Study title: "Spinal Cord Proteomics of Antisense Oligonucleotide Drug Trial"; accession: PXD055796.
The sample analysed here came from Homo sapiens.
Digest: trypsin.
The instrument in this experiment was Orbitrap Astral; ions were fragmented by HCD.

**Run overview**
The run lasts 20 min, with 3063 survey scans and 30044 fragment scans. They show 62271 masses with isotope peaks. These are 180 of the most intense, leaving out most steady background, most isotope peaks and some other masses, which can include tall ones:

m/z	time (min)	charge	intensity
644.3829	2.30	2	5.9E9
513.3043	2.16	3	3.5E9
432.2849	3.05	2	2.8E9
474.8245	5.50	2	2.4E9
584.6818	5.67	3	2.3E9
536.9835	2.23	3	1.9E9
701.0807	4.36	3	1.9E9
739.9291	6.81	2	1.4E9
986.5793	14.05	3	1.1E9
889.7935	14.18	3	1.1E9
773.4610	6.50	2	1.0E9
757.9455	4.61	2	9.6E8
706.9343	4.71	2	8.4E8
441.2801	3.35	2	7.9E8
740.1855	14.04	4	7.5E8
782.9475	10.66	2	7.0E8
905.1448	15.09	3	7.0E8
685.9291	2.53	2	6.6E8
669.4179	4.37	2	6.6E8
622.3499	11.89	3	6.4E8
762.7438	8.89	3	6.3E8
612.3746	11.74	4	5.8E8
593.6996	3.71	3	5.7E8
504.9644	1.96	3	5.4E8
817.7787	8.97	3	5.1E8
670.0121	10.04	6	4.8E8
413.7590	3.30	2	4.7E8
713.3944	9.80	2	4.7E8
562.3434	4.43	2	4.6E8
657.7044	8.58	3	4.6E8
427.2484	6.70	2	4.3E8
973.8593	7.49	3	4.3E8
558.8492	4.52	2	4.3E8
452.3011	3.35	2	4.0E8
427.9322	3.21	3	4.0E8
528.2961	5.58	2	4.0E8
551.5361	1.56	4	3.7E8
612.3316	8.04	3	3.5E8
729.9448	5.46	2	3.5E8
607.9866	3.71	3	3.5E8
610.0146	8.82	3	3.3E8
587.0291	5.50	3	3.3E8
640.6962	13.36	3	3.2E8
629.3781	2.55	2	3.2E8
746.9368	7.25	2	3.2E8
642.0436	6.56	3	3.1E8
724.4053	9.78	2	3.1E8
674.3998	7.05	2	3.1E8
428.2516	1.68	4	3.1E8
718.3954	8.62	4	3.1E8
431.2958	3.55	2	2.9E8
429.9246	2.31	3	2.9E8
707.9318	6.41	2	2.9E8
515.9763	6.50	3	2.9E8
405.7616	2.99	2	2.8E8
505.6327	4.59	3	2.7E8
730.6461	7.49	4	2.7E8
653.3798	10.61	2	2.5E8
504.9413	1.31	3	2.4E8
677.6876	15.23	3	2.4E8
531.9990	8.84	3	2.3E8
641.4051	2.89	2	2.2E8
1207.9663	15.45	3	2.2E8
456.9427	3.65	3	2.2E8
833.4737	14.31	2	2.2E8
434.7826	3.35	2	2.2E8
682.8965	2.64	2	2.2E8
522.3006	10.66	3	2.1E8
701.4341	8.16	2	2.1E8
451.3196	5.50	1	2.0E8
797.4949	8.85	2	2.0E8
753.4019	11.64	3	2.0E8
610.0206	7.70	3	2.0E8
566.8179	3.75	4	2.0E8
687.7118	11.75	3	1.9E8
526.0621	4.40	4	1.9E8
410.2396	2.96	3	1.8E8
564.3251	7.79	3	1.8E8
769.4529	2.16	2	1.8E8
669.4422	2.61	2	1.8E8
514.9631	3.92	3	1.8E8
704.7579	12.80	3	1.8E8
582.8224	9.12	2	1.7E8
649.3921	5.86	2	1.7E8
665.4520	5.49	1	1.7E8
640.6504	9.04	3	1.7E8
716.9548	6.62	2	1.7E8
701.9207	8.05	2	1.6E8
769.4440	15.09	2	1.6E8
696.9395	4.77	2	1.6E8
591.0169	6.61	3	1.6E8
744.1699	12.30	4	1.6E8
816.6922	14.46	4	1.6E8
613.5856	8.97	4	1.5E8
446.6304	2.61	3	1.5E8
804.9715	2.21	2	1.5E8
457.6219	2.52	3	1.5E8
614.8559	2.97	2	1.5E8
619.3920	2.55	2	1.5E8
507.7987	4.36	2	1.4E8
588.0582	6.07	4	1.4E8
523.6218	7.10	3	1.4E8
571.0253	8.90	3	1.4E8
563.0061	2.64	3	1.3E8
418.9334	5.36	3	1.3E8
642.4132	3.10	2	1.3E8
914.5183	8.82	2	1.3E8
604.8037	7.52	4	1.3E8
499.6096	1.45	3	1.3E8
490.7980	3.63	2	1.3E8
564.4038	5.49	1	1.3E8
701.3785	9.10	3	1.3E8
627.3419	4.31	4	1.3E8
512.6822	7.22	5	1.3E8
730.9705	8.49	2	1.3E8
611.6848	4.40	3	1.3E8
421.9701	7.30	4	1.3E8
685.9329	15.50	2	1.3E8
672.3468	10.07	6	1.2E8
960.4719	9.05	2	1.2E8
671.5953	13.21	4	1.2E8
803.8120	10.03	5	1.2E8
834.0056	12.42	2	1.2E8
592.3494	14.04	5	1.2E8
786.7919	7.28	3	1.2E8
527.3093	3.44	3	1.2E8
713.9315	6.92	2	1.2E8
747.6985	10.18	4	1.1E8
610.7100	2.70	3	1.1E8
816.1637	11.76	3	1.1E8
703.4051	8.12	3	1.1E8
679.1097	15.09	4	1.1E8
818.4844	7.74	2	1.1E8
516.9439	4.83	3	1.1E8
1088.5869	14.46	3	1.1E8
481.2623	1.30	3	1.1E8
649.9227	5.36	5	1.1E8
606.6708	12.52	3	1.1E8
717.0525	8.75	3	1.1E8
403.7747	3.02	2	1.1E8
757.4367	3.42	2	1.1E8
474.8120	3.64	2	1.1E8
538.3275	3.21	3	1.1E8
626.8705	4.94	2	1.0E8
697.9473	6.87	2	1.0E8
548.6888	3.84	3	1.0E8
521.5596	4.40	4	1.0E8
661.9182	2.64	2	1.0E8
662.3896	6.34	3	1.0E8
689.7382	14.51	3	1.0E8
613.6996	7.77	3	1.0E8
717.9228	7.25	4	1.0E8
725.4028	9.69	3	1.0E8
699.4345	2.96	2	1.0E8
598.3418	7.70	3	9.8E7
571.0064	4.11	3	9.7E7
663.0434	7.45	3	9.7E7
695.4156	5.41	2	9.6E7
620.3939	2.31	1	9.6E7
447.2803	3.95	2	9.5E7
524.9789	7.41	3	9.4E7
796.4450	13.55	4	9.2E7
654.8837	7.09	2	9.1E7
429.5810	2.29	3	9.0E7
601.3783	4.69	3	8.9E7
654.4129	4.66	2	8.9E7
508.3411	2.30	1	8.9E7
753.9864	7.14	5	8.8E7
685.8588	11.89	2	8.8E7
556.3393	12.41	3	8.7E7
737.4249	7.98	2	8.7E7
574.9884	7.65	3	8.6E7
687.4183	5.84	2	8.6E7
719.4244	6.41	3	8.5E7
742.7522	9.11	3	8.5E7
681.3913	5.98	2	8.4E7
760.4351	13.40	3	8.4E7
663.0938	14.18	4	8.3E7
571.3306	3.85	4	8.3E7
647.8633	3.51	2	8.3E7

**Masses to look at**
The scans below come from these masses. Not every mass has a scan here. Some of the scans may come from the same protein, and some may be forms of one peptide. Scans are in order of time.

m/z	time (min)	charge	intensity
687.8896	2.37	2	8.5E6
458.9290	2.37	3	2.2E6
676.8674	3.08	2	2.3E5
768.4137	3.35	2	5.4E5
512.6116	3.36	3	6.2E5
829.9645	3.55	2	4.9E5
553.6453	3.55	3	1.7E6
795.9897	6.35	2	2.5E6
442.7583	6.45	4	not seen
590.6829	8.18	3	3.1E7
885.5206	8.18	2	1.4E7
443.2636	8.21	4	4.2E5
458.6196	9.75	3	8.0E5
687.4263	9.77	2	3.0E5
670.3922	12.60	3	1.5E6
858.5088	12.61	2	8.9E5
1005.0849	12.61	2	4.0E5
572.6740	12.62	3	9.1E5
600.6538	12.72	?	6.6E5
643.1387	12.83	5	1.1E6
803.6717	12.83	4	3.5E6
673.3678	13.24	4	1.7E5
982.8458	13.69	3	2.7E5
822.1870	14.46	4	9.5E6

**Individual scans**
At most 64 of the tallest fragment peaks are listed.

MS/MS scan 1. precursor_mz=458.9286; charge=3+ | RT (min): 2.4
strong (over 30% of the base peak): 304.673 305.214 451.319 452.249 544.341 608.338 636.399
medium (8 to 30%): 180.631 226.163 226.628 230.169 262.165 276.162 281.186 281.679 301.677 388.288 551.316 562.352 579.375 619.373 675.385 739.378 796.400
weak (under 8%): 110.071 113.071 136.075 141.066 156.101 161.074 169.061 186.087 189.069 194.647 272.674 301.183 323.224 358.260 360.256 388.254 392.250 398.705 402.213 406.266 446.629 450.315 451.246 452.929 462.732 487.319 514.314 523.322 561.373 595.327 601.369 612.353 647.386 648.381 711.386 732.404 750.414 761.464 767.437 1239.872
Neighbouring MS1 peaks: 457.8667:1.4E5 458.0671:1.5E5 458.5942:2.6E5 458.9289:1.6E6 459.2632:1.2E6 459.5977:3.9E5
Plausible peptides: {"[TMTpro]-M[Oxidation]VGMGQK[TMTpro]": "almost certain"}
Assignments:
- 161.074: internal GM-CO
- 186.087: internal GQ
- 189.069: internal GM
- 226.163: y1++
- 281.679: y2-NH3++
- 305.214: whole tag
- 451.319: y1+
- 452.249: b1+
- 452.929: parent-H2O+++
- 487.319: b2-CH4SO+
- 523.322: a2+
- 544.341: b3-CH4SO+
- 551.316: b2+
- 562.352: y2-NH3+
- 579.375: y2+
- 608.338: b3+
- 619.373: y3-NH3+
- 636.399: y3+
- 711.386: a4+
- 732.404: b5-CH4SO+
- 739.378: b4+
- 750.414: y4-NH3+
- 767.437: y4+
- 796.400: b5+

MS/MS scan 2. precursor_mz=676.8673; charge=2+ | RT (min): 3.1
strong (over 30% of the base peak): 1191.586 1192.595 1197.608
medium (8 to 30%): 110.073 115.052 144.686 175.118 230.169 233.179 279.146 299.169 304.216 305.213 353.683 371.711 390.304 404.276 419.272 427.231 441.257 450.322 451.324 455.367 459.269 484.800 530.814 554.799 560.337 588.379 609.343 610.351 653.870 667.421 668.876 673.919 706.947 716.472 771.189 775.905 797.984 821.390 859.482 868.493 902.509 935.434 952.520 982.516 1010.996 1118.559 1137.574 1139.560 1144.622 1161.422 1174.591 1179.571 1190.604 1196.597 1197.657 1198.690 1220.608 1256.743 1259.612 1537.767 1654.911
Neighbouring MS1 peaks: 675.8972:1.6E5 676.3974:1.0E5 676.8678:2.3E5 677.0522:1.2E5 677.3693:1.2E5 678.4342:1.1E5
Plausible peptides: {"[TMTpro]-INLANC[Carbamidomethyl]TSR": "highly likely"}
Assignments:
- 175.118: y1+
- 305.213: whole tag
- 390.304: a1+
- 716.472: b4+
- 821.390: y7+
- 935.434: y8+

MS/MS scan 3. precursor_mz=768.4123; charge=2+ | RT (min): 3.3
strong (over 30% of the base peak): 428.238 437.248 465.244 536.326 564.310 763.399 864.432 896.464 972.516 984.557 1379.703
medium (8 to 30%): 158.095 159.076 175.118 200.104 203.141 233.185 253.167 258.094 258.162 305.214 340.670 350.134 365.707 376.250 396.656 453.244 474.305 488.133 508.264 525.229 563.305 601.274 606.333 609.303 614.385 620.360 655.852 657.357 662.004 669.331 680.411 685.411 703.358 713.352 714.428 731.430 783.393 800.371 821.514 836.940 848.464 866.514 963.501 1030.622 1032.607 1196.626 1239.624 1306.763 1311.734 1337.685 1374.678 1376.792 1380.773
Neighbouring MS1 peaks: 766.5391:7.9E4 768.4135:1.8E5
Plausible peptides: {"[TMTpro]-C[Carbamidomethyl]VPC[Carbamidomethyl]TYK[TMTpro]": "highly likely"}
Assignments:
- 305.214: whole tag
- 437.248: a1+
- 465.244: b1+
- 536.326: a2+
- 564.310: b2+
- 614.385: y2+
- 972.516: y5+

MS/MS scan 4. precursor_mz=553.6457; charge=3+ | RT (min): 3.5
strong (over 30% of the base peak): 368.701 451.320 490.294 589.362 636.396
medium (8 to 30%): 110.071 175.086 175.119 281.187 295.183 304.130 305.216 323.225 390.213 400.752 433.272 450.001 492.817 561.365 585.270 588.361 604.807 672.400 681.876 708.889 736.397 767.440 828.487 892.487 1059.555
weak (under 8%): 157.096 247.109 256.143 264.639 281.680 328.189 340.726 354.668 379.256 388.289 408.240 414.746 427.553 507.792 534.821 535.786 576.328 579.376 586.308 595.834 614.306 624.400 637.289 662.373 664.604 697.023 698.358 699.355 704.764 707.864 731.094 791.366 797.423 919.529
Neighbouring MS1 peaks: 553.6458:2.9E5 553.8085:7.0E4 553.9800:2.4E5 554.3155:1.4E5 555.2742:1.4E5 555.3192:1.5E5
Relative to scan 1, this peptide measures about 284.15 Da heavier. Recurring here: scan 1's y1+, y2+, y3+ and y4+. Moved by the same mass: scan 1's b1+ to 736.397 (b4+ here), b3+ to 892.487 (b6+ here).
Plausible peptides: {"[TMTpro]-QGVM[Oxidation]VGMGQK[TMTpro]": "almost certain"}
Assignments:
- 281.680: y2-NH3++
- 304.130: internal GVM[Oxidation]
- 305.216: whole tag
- 433.272: b1+
- 451.320: y1+
- 490.294: b2+
- 535.786: y7++
- 561.365: a3+
- 579.376: y2+
- 589.362: b3+
- 636.396: y3+
- 672.400: b4-CH4SO+
- 736.397: b4+
- 767.440: y4+
- 828.487: b6-CH4SO+
- 892.487: b6+

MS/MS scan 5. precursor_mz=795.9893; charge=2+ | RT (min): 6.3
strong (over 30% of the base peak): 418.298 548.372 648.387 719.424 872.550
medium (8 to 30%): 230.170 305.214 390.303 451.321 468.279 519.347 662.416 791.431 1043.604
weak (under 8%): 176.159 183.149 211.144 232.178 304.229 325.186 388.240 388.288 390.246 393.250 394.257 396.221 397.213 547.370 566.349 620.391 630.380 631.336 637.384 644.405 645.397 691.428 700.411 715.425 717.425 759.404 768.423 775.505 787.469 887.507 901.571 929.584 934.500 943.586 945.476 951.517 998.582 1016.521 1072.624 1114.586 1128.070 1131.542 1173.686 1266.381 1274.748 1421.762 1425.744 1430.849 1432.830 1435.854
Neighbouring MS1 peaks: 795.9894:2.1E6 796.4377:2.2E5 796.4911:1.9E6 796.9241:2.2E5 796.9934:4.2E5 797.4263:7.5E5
Plausible peptides: {"[TMTpro]-LTEAPLNPK[TMTpro]": "almost certain"}
Assignments:
- 183.149: internal PL-CO
- 211.144: internal PL
- 305.214: whole tag
- 325.186: internal PLN
- 390.303: a1+
- 396.221: internal APLN
- 418.298: b1+
- 451.321: y1+
- 519.347: b2+
- 548.372: y2+
- 620.391: a3+
- 630.380: b3-H2O+
- 644.405: y3-H2O+
- 645.397: y3-NH3+
- 648.387: b3+
- 662.416: y3+
- 691.428: a4+
- 719.424: b4+
- 775.505: y4+
- 787.469: parent-NH3++
- 872.550: y5+
- 943.586: y6+
- 1043.604: b7+
- 1072.624: y7+
- 1173.686: y8+

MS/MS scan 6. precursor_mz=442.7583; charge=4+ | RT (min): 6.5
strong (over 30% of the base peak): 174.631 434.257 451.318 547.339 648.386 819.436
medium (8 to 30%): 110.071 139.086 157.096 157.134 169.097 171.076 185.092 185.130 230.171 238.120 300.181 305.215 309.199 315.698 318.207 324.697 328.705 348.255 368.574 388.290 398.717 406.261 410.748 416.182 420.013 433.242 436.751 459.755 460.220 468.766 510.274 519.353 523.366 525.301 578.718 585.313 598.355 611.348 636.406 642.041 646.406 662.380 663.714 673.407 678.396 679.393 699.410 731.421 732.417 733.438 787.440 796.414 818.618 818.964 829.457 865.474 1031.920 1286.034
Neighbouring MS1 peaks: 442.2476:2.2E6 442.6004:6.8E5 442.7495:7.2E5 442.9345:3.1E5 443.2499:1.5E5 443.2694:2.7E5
Plausible peptides: {"[TMTpro]-EITALAPS[Dehydrated]TM[Oxidation]K[TMTpro]": "more likely than not", "[TMTpro]-EITALAPST[Dehydrated]M[Oxidation]K[TMTpro]": "less likely"}
Assignments under the best match:
- 238.120: internal APS[Dehydrated]
- 305.215: whole tag
- 406.261: a1+
- 433.242: y5++
- 434.257: b1+
- 451.318: y1+
- 459.755: y6-H2O++
- 468.766: y6++
- 519.353: a2+
- 525.301: y7++
- 547.339: b2+
- 598.355: y2+
- 611.348: y9++
- 648.386: b3+
- 699.410: y3+
- 865.474: y5+

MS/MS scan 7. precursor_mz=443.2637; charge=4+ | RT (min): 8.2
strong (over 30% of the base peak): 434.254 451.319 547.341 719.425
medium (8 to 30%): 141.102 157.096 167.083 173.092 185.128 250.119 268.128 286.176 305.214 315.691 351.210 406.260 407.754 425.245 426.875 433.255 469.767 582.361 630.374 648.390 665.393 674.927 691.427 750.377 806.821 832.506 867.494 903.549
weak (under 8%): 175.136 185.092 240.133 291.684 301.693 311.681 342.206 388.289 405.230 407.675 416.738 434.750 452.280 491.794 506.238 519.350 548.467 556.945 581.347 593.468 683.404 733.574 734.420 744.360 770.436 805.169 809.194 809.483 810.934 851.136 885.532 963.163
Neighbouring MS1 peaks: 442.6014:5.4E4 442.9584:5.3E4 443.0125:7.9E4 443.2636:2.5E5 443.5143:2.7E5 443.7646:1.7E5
Plausible peptides: {"[TMTpro]-EITALAPSTMK[TMTpro]": "almost certain"}
Assignments:
- 157.096: internal PS-CO
- 167.083: internal PS-H2O
- 173.092: internal TA
- 185.092: internal PS
- 185.128: internal AL
- 286.176: internal ITA
- 291.684: y2++
- 305.214: whole tag
- 342.206: y3++
- 406.260: a1+
- 425.245: y5-H2O++
- 434.254: b1+
- 451.319: y1+
- 469.767: y6++
- 519.350: a2+
- 547.341: b2+
- 582.361: y2+
- 630.374: b3-H2O+
- 648.390: b3+
- 665.393: y3-H2O+
- 683.404: y3+
- 691.427: a4+
- 719.425: b4+
- 770.436: y4+
- 832.506: b5+
- 867.494: y5+
- 885.532: b6-H2O+
- 903.549: b6+

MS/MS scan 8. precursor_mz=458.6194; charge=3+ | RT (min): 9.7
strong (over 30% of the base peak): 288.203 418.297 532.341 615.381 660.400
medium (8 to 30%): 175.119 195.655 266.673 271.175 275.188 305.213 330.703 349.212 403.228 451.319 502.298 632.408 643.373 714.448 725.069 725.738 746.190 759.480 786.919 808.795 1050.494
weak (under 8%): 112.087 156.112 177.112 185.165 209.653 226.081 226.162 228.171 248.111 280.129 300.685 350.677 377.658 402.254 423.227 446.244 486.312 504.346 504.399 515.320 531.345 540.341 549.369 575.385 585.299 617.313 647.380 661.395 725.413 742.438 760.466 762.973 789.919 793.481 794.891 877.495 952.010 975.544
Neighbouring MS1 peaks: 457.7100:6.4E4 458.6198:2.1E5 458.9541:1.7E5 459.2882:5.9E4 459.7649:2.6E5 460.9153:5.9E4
Plausible peptides: {"[TMTpro]-LNQVLVDIR": "almost certain"}
Assignments:
- 112.087: imm(R-NH3)
- 175.119: y1+
- 271.175: y2-NH3+
- 288.203: y2+
- 305.213: whole tag
- 349.212: y6-NH3++
- 403.228: y3+
- 418.297: b1+
- 502.298: y4+
- 504.346: a2+
- 532.341: b2+
- 615.381: y5+
- 632.408: a3+
- 643.373: b3-NH3+
- 660.400: b3+
- 714.448: y6+
- 742.438: b4-NH3+

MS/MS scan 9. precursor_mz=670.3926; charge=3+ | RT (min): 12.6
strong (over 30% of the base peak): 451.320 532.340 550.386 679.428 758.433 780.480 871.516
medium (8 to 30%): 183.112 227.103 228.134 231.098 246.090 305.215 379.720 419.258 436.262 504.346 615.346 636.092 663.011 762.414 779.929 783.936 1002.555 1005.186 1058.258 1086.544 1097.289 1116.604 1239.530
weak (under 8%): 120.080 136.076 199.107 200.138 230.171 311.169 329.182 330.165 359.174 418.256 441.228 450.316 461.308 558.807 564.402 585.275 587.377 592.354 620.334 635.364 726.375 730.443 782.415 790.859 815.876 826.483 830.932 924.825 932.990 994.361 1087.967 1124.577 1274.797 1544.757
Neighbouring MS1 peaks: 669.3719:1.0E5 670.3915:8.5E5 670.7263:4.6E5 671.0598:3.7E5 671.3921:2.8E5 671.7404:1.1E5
Plausible peptides: {"[TMTpro]-NLPEIMNITEVK[TMTpro]": "almost certain"}
Assignments:
- 199.107: internal PE-CO
- 200.138: internal NI-CO
- 227.103: internal PE
- 228.134: internal NI
- 231.098: internal TE
- 246.090: internal MN
- 305.215: whole tag
- 311.169: internal NIT-H2O
- 329.182: internal NIT
- 330.165: internal TEV
- 359.174: internal IMN
- 419.258: b1+
- 451.320: y1+
- 504.346: a2+
- 532.340: b2+
- 550.386: y2+
- 679.428: y3+
- 730.443: a4+
- 758.433: b4+
- 780.480: y4+
- 871.516: b5+
- 1002.555: b6+
- 1116.604: b7+

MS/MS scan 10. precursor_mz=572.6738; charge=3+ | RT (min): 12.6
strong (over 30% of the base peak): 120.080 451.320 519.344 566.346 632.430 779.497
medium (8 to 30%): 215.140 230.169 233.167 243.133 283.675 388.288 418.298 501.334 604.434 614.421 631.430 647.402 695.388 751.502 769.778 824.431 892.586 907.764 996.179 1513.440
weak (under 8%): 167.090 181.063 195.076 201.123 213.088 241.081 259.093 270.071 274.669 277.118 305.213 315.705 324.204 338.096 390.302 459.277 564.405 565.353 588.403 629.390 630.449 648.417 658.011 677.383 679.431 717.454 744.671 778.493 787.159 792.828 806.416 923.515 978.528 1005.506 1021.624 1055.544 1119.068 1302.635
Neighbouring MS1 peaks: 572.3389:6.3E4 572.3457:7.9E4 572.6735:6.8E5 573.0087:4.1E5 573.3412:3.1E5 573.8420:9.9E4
Plausible peptides: {"[TMTpro]-ITLFLEEDK[TMTpro]": "almost certain"}
Assignments:
- 120.080: imm(F)
- 215.140: internal TL
- 241.081: internal EE-H2O
- 243.133: internal LE
- 259.093: internal EE
- 274.669: y2-H2O++
- 283.675: y2++
- 305.213: whole tag
- 390.302: a1+
- 418.298: b1+
- 451.320: y1+
- 501.334: b2-H2O+
- 519.344: b2+
- 566.346: y2+
- 604.434: a3+
- 614.421: b3-H2O+
- 632.430: b3+
- 677.383: y3-H2O+
- 695.388: y3+
- 751.502: a4+
- 779.497: b4+
- 806.416: y4-H2O+
- 824.431: y4+
- 892.586: b5+
- 1021.624: b6+

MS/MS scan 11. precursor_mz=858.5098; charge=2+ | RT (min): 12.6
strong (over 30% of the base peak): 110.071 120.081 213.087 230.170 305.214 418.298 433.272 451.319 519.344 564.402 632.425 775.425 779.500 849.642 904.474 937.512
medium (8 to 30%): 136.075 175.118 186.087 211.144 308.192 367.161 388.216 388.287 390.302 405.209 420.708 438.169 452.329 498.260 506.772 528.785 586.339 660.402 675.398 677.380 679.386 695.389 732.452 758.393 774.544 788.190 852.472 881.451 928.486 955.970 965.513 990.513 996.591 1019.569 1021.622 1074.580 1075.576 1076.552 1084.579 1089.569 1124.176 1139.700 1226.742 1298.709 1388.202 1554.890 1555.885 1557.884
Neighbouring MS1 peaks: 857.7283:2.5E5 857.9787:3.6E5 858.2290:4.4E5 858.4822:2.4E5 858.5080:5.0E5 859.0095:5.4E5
Same neutral mass as scan 10, at another charge and at about the same time. Shared peaks include scan 10's b1+, b2+, b3+, b4+, b6+, y1+ and y3+.
Plausible peptides: {"[TMTpro]-ITLFLEEDK[TMTpro]": "almost certain"}
Assignments:
- 120.081: imm(F)
- 305.214: whole tag
- 390.302: a1+
- 418.298: b1+
- 451.319: y1+
- 519.344: b2+
- 632.425: b3+
- 677.380: y3-H2O+
- 695.389: y3+
- 779.500: b4+
- 937.512: y5+
- 1021.622: b6+
- 1084.579: y6+
- 1298.709: y8+

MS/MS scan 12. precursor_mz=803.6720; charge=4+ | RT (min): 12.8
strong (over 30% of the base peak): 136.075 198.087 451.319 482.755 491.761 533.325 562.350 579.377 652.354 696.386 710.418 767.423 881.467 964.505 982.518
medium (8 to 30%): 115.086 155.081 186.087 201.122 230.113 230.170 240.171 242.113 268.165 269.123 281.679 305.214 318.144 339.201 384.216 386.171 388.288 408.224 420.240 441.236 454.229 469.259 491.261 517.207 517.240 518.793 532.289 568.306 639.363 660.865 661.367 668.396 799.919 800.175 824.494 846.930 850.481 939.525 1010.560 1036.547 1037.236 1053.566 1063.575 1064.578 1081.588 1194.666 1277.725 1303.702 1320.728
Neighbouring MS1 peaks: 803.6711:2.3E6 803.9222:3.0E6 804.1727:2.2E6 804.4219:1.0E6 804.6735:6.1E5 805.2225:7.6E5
Plausible peptides: {"[TMTpro]-DLYANTVLSGGTTMYPGIADR[Deamidated]MQK[TMTpro]": "more likely than not", "[TMTpro]-DLYANTVLSGGTTMYPGIDAR[Deamidated]MQK[TMTpro]": "less likely"}
Assignments under the best match:
- 136.075: imm(Y)
- 155.081: internal PG
- 186.087: internal AN
- 201.122: internal TV
- 268.165: internal PGI
- 281.679: y2-NH3++
- 305.214: whole tag
- 318.144: internal YPG
- 339.201: internal PGIA
- 420.240: b1+
- 451.319: y1+
- 454.229: internal PGIAD
- 533.325: b2+
- 562.350: y2-NH3+
- 579.377: y2+
- 652.354: y9-NH3++
- 660.865: y9++
- 661.367: y9++ isotope
- 668.396: a3+
- 696.386: b3+
- 710.418: y3+
- 767.423: b4+
- 850.481: y4-NH3+
- 881.467: b5+
- 964.505: b6-H2O+
- 982.518: b6+
- 1036.547: y6-NH3+
- 1053.566: y6+
- 1063.575: b7-H2O+
- 1081.588: b7+
- 1194.666: b8+
- 1303.702: y9-NH3+
- 1320.728: y9+

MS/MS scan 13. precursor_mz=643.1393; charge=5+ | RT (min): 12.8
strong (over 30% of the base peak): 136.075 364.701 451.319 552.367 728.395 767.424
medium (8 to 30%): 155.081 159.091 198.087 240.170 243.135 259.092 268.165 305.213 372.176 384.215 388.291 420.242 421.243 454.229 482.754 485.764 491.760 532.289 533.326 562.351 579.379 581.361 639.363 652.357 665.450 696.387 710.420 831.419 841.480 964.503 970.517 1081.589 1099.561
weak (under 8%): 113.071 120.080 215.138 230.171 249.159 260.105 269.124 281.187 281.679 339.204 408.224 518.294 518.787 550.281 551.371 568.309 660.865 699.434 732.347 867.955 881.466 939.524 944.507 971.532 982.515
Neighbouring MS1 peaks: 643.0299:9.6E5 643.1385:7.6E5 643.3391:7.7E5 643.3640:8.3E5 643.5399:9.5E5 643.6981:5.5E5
Plausible peptides: no reliable match

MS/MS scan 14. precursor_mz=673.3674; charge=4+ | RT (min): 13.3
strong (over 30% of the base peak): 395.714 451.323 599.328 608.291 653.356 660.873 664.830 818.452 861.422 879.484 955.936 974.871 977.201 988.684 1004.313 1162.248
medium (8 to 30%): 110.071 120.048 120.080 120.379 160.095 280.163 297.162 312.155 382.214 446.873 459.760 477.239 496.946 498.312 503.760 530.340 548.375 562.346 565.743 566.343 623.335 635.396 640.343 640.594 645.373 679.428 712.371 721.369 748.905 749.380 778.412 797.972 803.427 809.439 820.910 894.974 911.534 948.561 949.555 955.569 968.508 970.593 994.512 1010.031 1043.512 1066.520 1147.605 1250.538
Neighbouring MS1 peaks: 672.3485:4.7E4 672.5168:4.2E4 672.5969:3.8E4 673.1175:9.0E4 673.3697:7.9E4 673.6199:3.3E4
Plausible peptides: {"[TMTpro]-AYNHYFDLIIINDNLDK[TMTpro] with an M+1 precursor": "highly likely"}
Assignments:
- 110.071: imm(H)
- 120.080: imm(F)
- 395.714: b4++
- 451.323: y1+
- 477.239: b5++
- 566.343: y2+
- 608.291: b7++
- 653.356: b3+
- 664.830: b8++
- 679.428: y3+
- 712.371: b9-H2O++
- 721.369: b9++
- 1010.031: y14-H2O++

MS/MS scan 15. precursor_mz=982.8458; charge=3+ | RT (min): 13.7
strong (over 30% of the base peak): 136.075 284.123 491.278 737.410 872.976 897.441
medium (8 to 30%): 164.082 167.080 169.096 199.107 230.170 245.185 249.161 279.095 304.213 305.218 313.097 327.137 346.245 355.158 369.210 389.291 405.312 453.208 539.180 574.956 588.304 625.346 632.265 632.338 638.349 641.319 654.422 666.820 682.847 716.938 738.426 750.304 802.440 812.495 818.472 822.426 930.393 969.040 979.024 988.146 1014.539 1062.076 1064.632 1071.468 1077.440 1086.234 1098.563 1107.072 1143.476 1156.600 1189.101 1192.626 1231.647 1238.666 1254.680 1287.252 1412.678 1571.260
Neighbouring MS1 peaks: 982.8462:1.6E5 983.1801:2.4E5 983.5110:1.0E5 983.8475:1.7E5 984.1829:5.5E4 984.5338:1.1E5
Plausible peptides: {"[TMTpro]-ADFVC[Carbamidomethyl]STVQK[TMTpro]PDAANYYYLI": "highly likely"}
Assignments:
- 136.075: imm(Y)
- 245.185: y2+
- 284.123: internal PDA
- 355.158: internal PDAA
- 491.278: b2+
- 632.265: internal PDAANY
- 638.349: b3+
- 737.410: b4+
- 872.976: b10++
- 897.441: b5+
- 979.024: b12++
- 1014.539: b13++
- 1098.563: b15-NH3++
- 1107.072: b15++

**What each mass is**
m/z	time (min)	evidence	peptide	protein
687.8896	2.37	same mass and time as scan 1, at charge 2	[TMTpro]-M[Oxidation]VGMGQK[TMTpro]	ACTG1 (or a close relative)
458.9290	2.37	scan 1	[TMTpro]-M[Oxidation]VGMGQK[TMTpro]	ACTG1 (or a close relative)
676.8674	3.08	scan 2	[TMTpro]-INLANC[Carbamidomethyl]TSR	ANLN
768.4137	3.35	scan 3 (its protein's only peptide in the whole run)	[TMTpro]-C[Carbamidomethyl]VPC[Carbamidomethyl]TYK[TMTpro]	ABHD5 (rests on one peptide)
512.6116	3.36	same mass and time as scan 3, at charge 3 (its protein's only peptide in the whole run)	[TMTpro]-C[Carbamidomethyl]VPC[Carbamidomethyl]TYK[TMTpro]	ABHD5 (rests on one peptide)
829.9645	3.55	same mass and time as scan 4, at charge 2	[TMTpro]-QGVM[Oxidation]VGMGQK[TMTpro]	ACTG1 (or a close relative)
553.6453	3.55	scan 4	[TMTpro]-QGVM[Oxidation]VGMGQK[TMTpro]	ACTG1 (or a close relative)
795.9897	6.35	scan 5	[TMTpro]-LTEAPLNPK[TMTpro]	ACTG1 (or a close relative)
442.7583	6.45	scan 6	[TMTpro]-EITALAPS[Dehydrated]TM[Oxidation]K[TMTpro] (site uncertain)	ACTG1 (or a close relative)
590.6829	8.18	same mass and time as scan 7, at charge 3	[TMTpro]-EITALAPSTMK[TMTpro]	ACTG1 (or a close relative)
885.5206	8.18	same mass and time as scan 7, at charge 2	[TMTpro]-EITALAPSTMK[TMTpro]	ACTG1 (or a close relative)
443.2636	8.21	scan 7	[TMTpro]-EITALAPSTMK[TMTpro]	ACTG1 (or a close relative)
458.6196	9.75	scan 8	[TMTpro]-LNQVLVDIR	ANLN
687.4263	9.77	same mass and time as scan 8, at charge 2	[TMTpro]-LNQVLVDIR	ANLN
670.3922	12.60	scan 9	[TMTpro]-NLPEIMNITEVK[TMTpro]	TPRKB
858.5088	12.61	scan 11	[TMTpro]-ITLFLEEDK[TMTpro]	ANLN
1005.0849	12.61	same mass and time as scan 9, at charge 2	[TMTpro]-NLPEIMNITEVK[TMTpro]	TPRKB
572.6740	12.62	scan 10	[TMTpro]-ITLFLEEDK[TMTpro]	ANLN
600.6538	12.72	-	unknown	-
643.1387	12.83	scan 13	unknown	-
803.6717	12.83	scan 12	[TMTpro]-DLYANTVLSGGTTMYPGIADR[Deamidated]MQK[TMTpro] (uncertain)	ACTG1 (or a close relative), if the peptide is right
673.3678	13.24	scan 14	[TMTpro]-AYNHYFDLIIINDNLDK[TMTpro] with an M+1 precursor	PALS2
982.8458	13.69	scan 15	[TMTpro]-ADFVC[Carbamidomethyl]STVQK[TMTpro]PDAANYYYLI	ANLN
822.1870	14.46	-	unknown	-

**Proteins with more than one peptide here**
- Scans 1, 4, 5, 6 and 7: 4 peptides of Actin, cytoplasmic 2 (ACTG1, P63261). These scans cover residues 41-50, 105-113 and 316-326 of its 375 residues. Each could also come from a close relative. Scan 12 may belong here too.
- Scans 2, 8, 10, 11 and 15: 4 peptides of Anillin (ANLN, Q9NQW6). These scans cover residues 522-530, 815-834, 1032-1040 and 1102-1110 of its 1124 residues.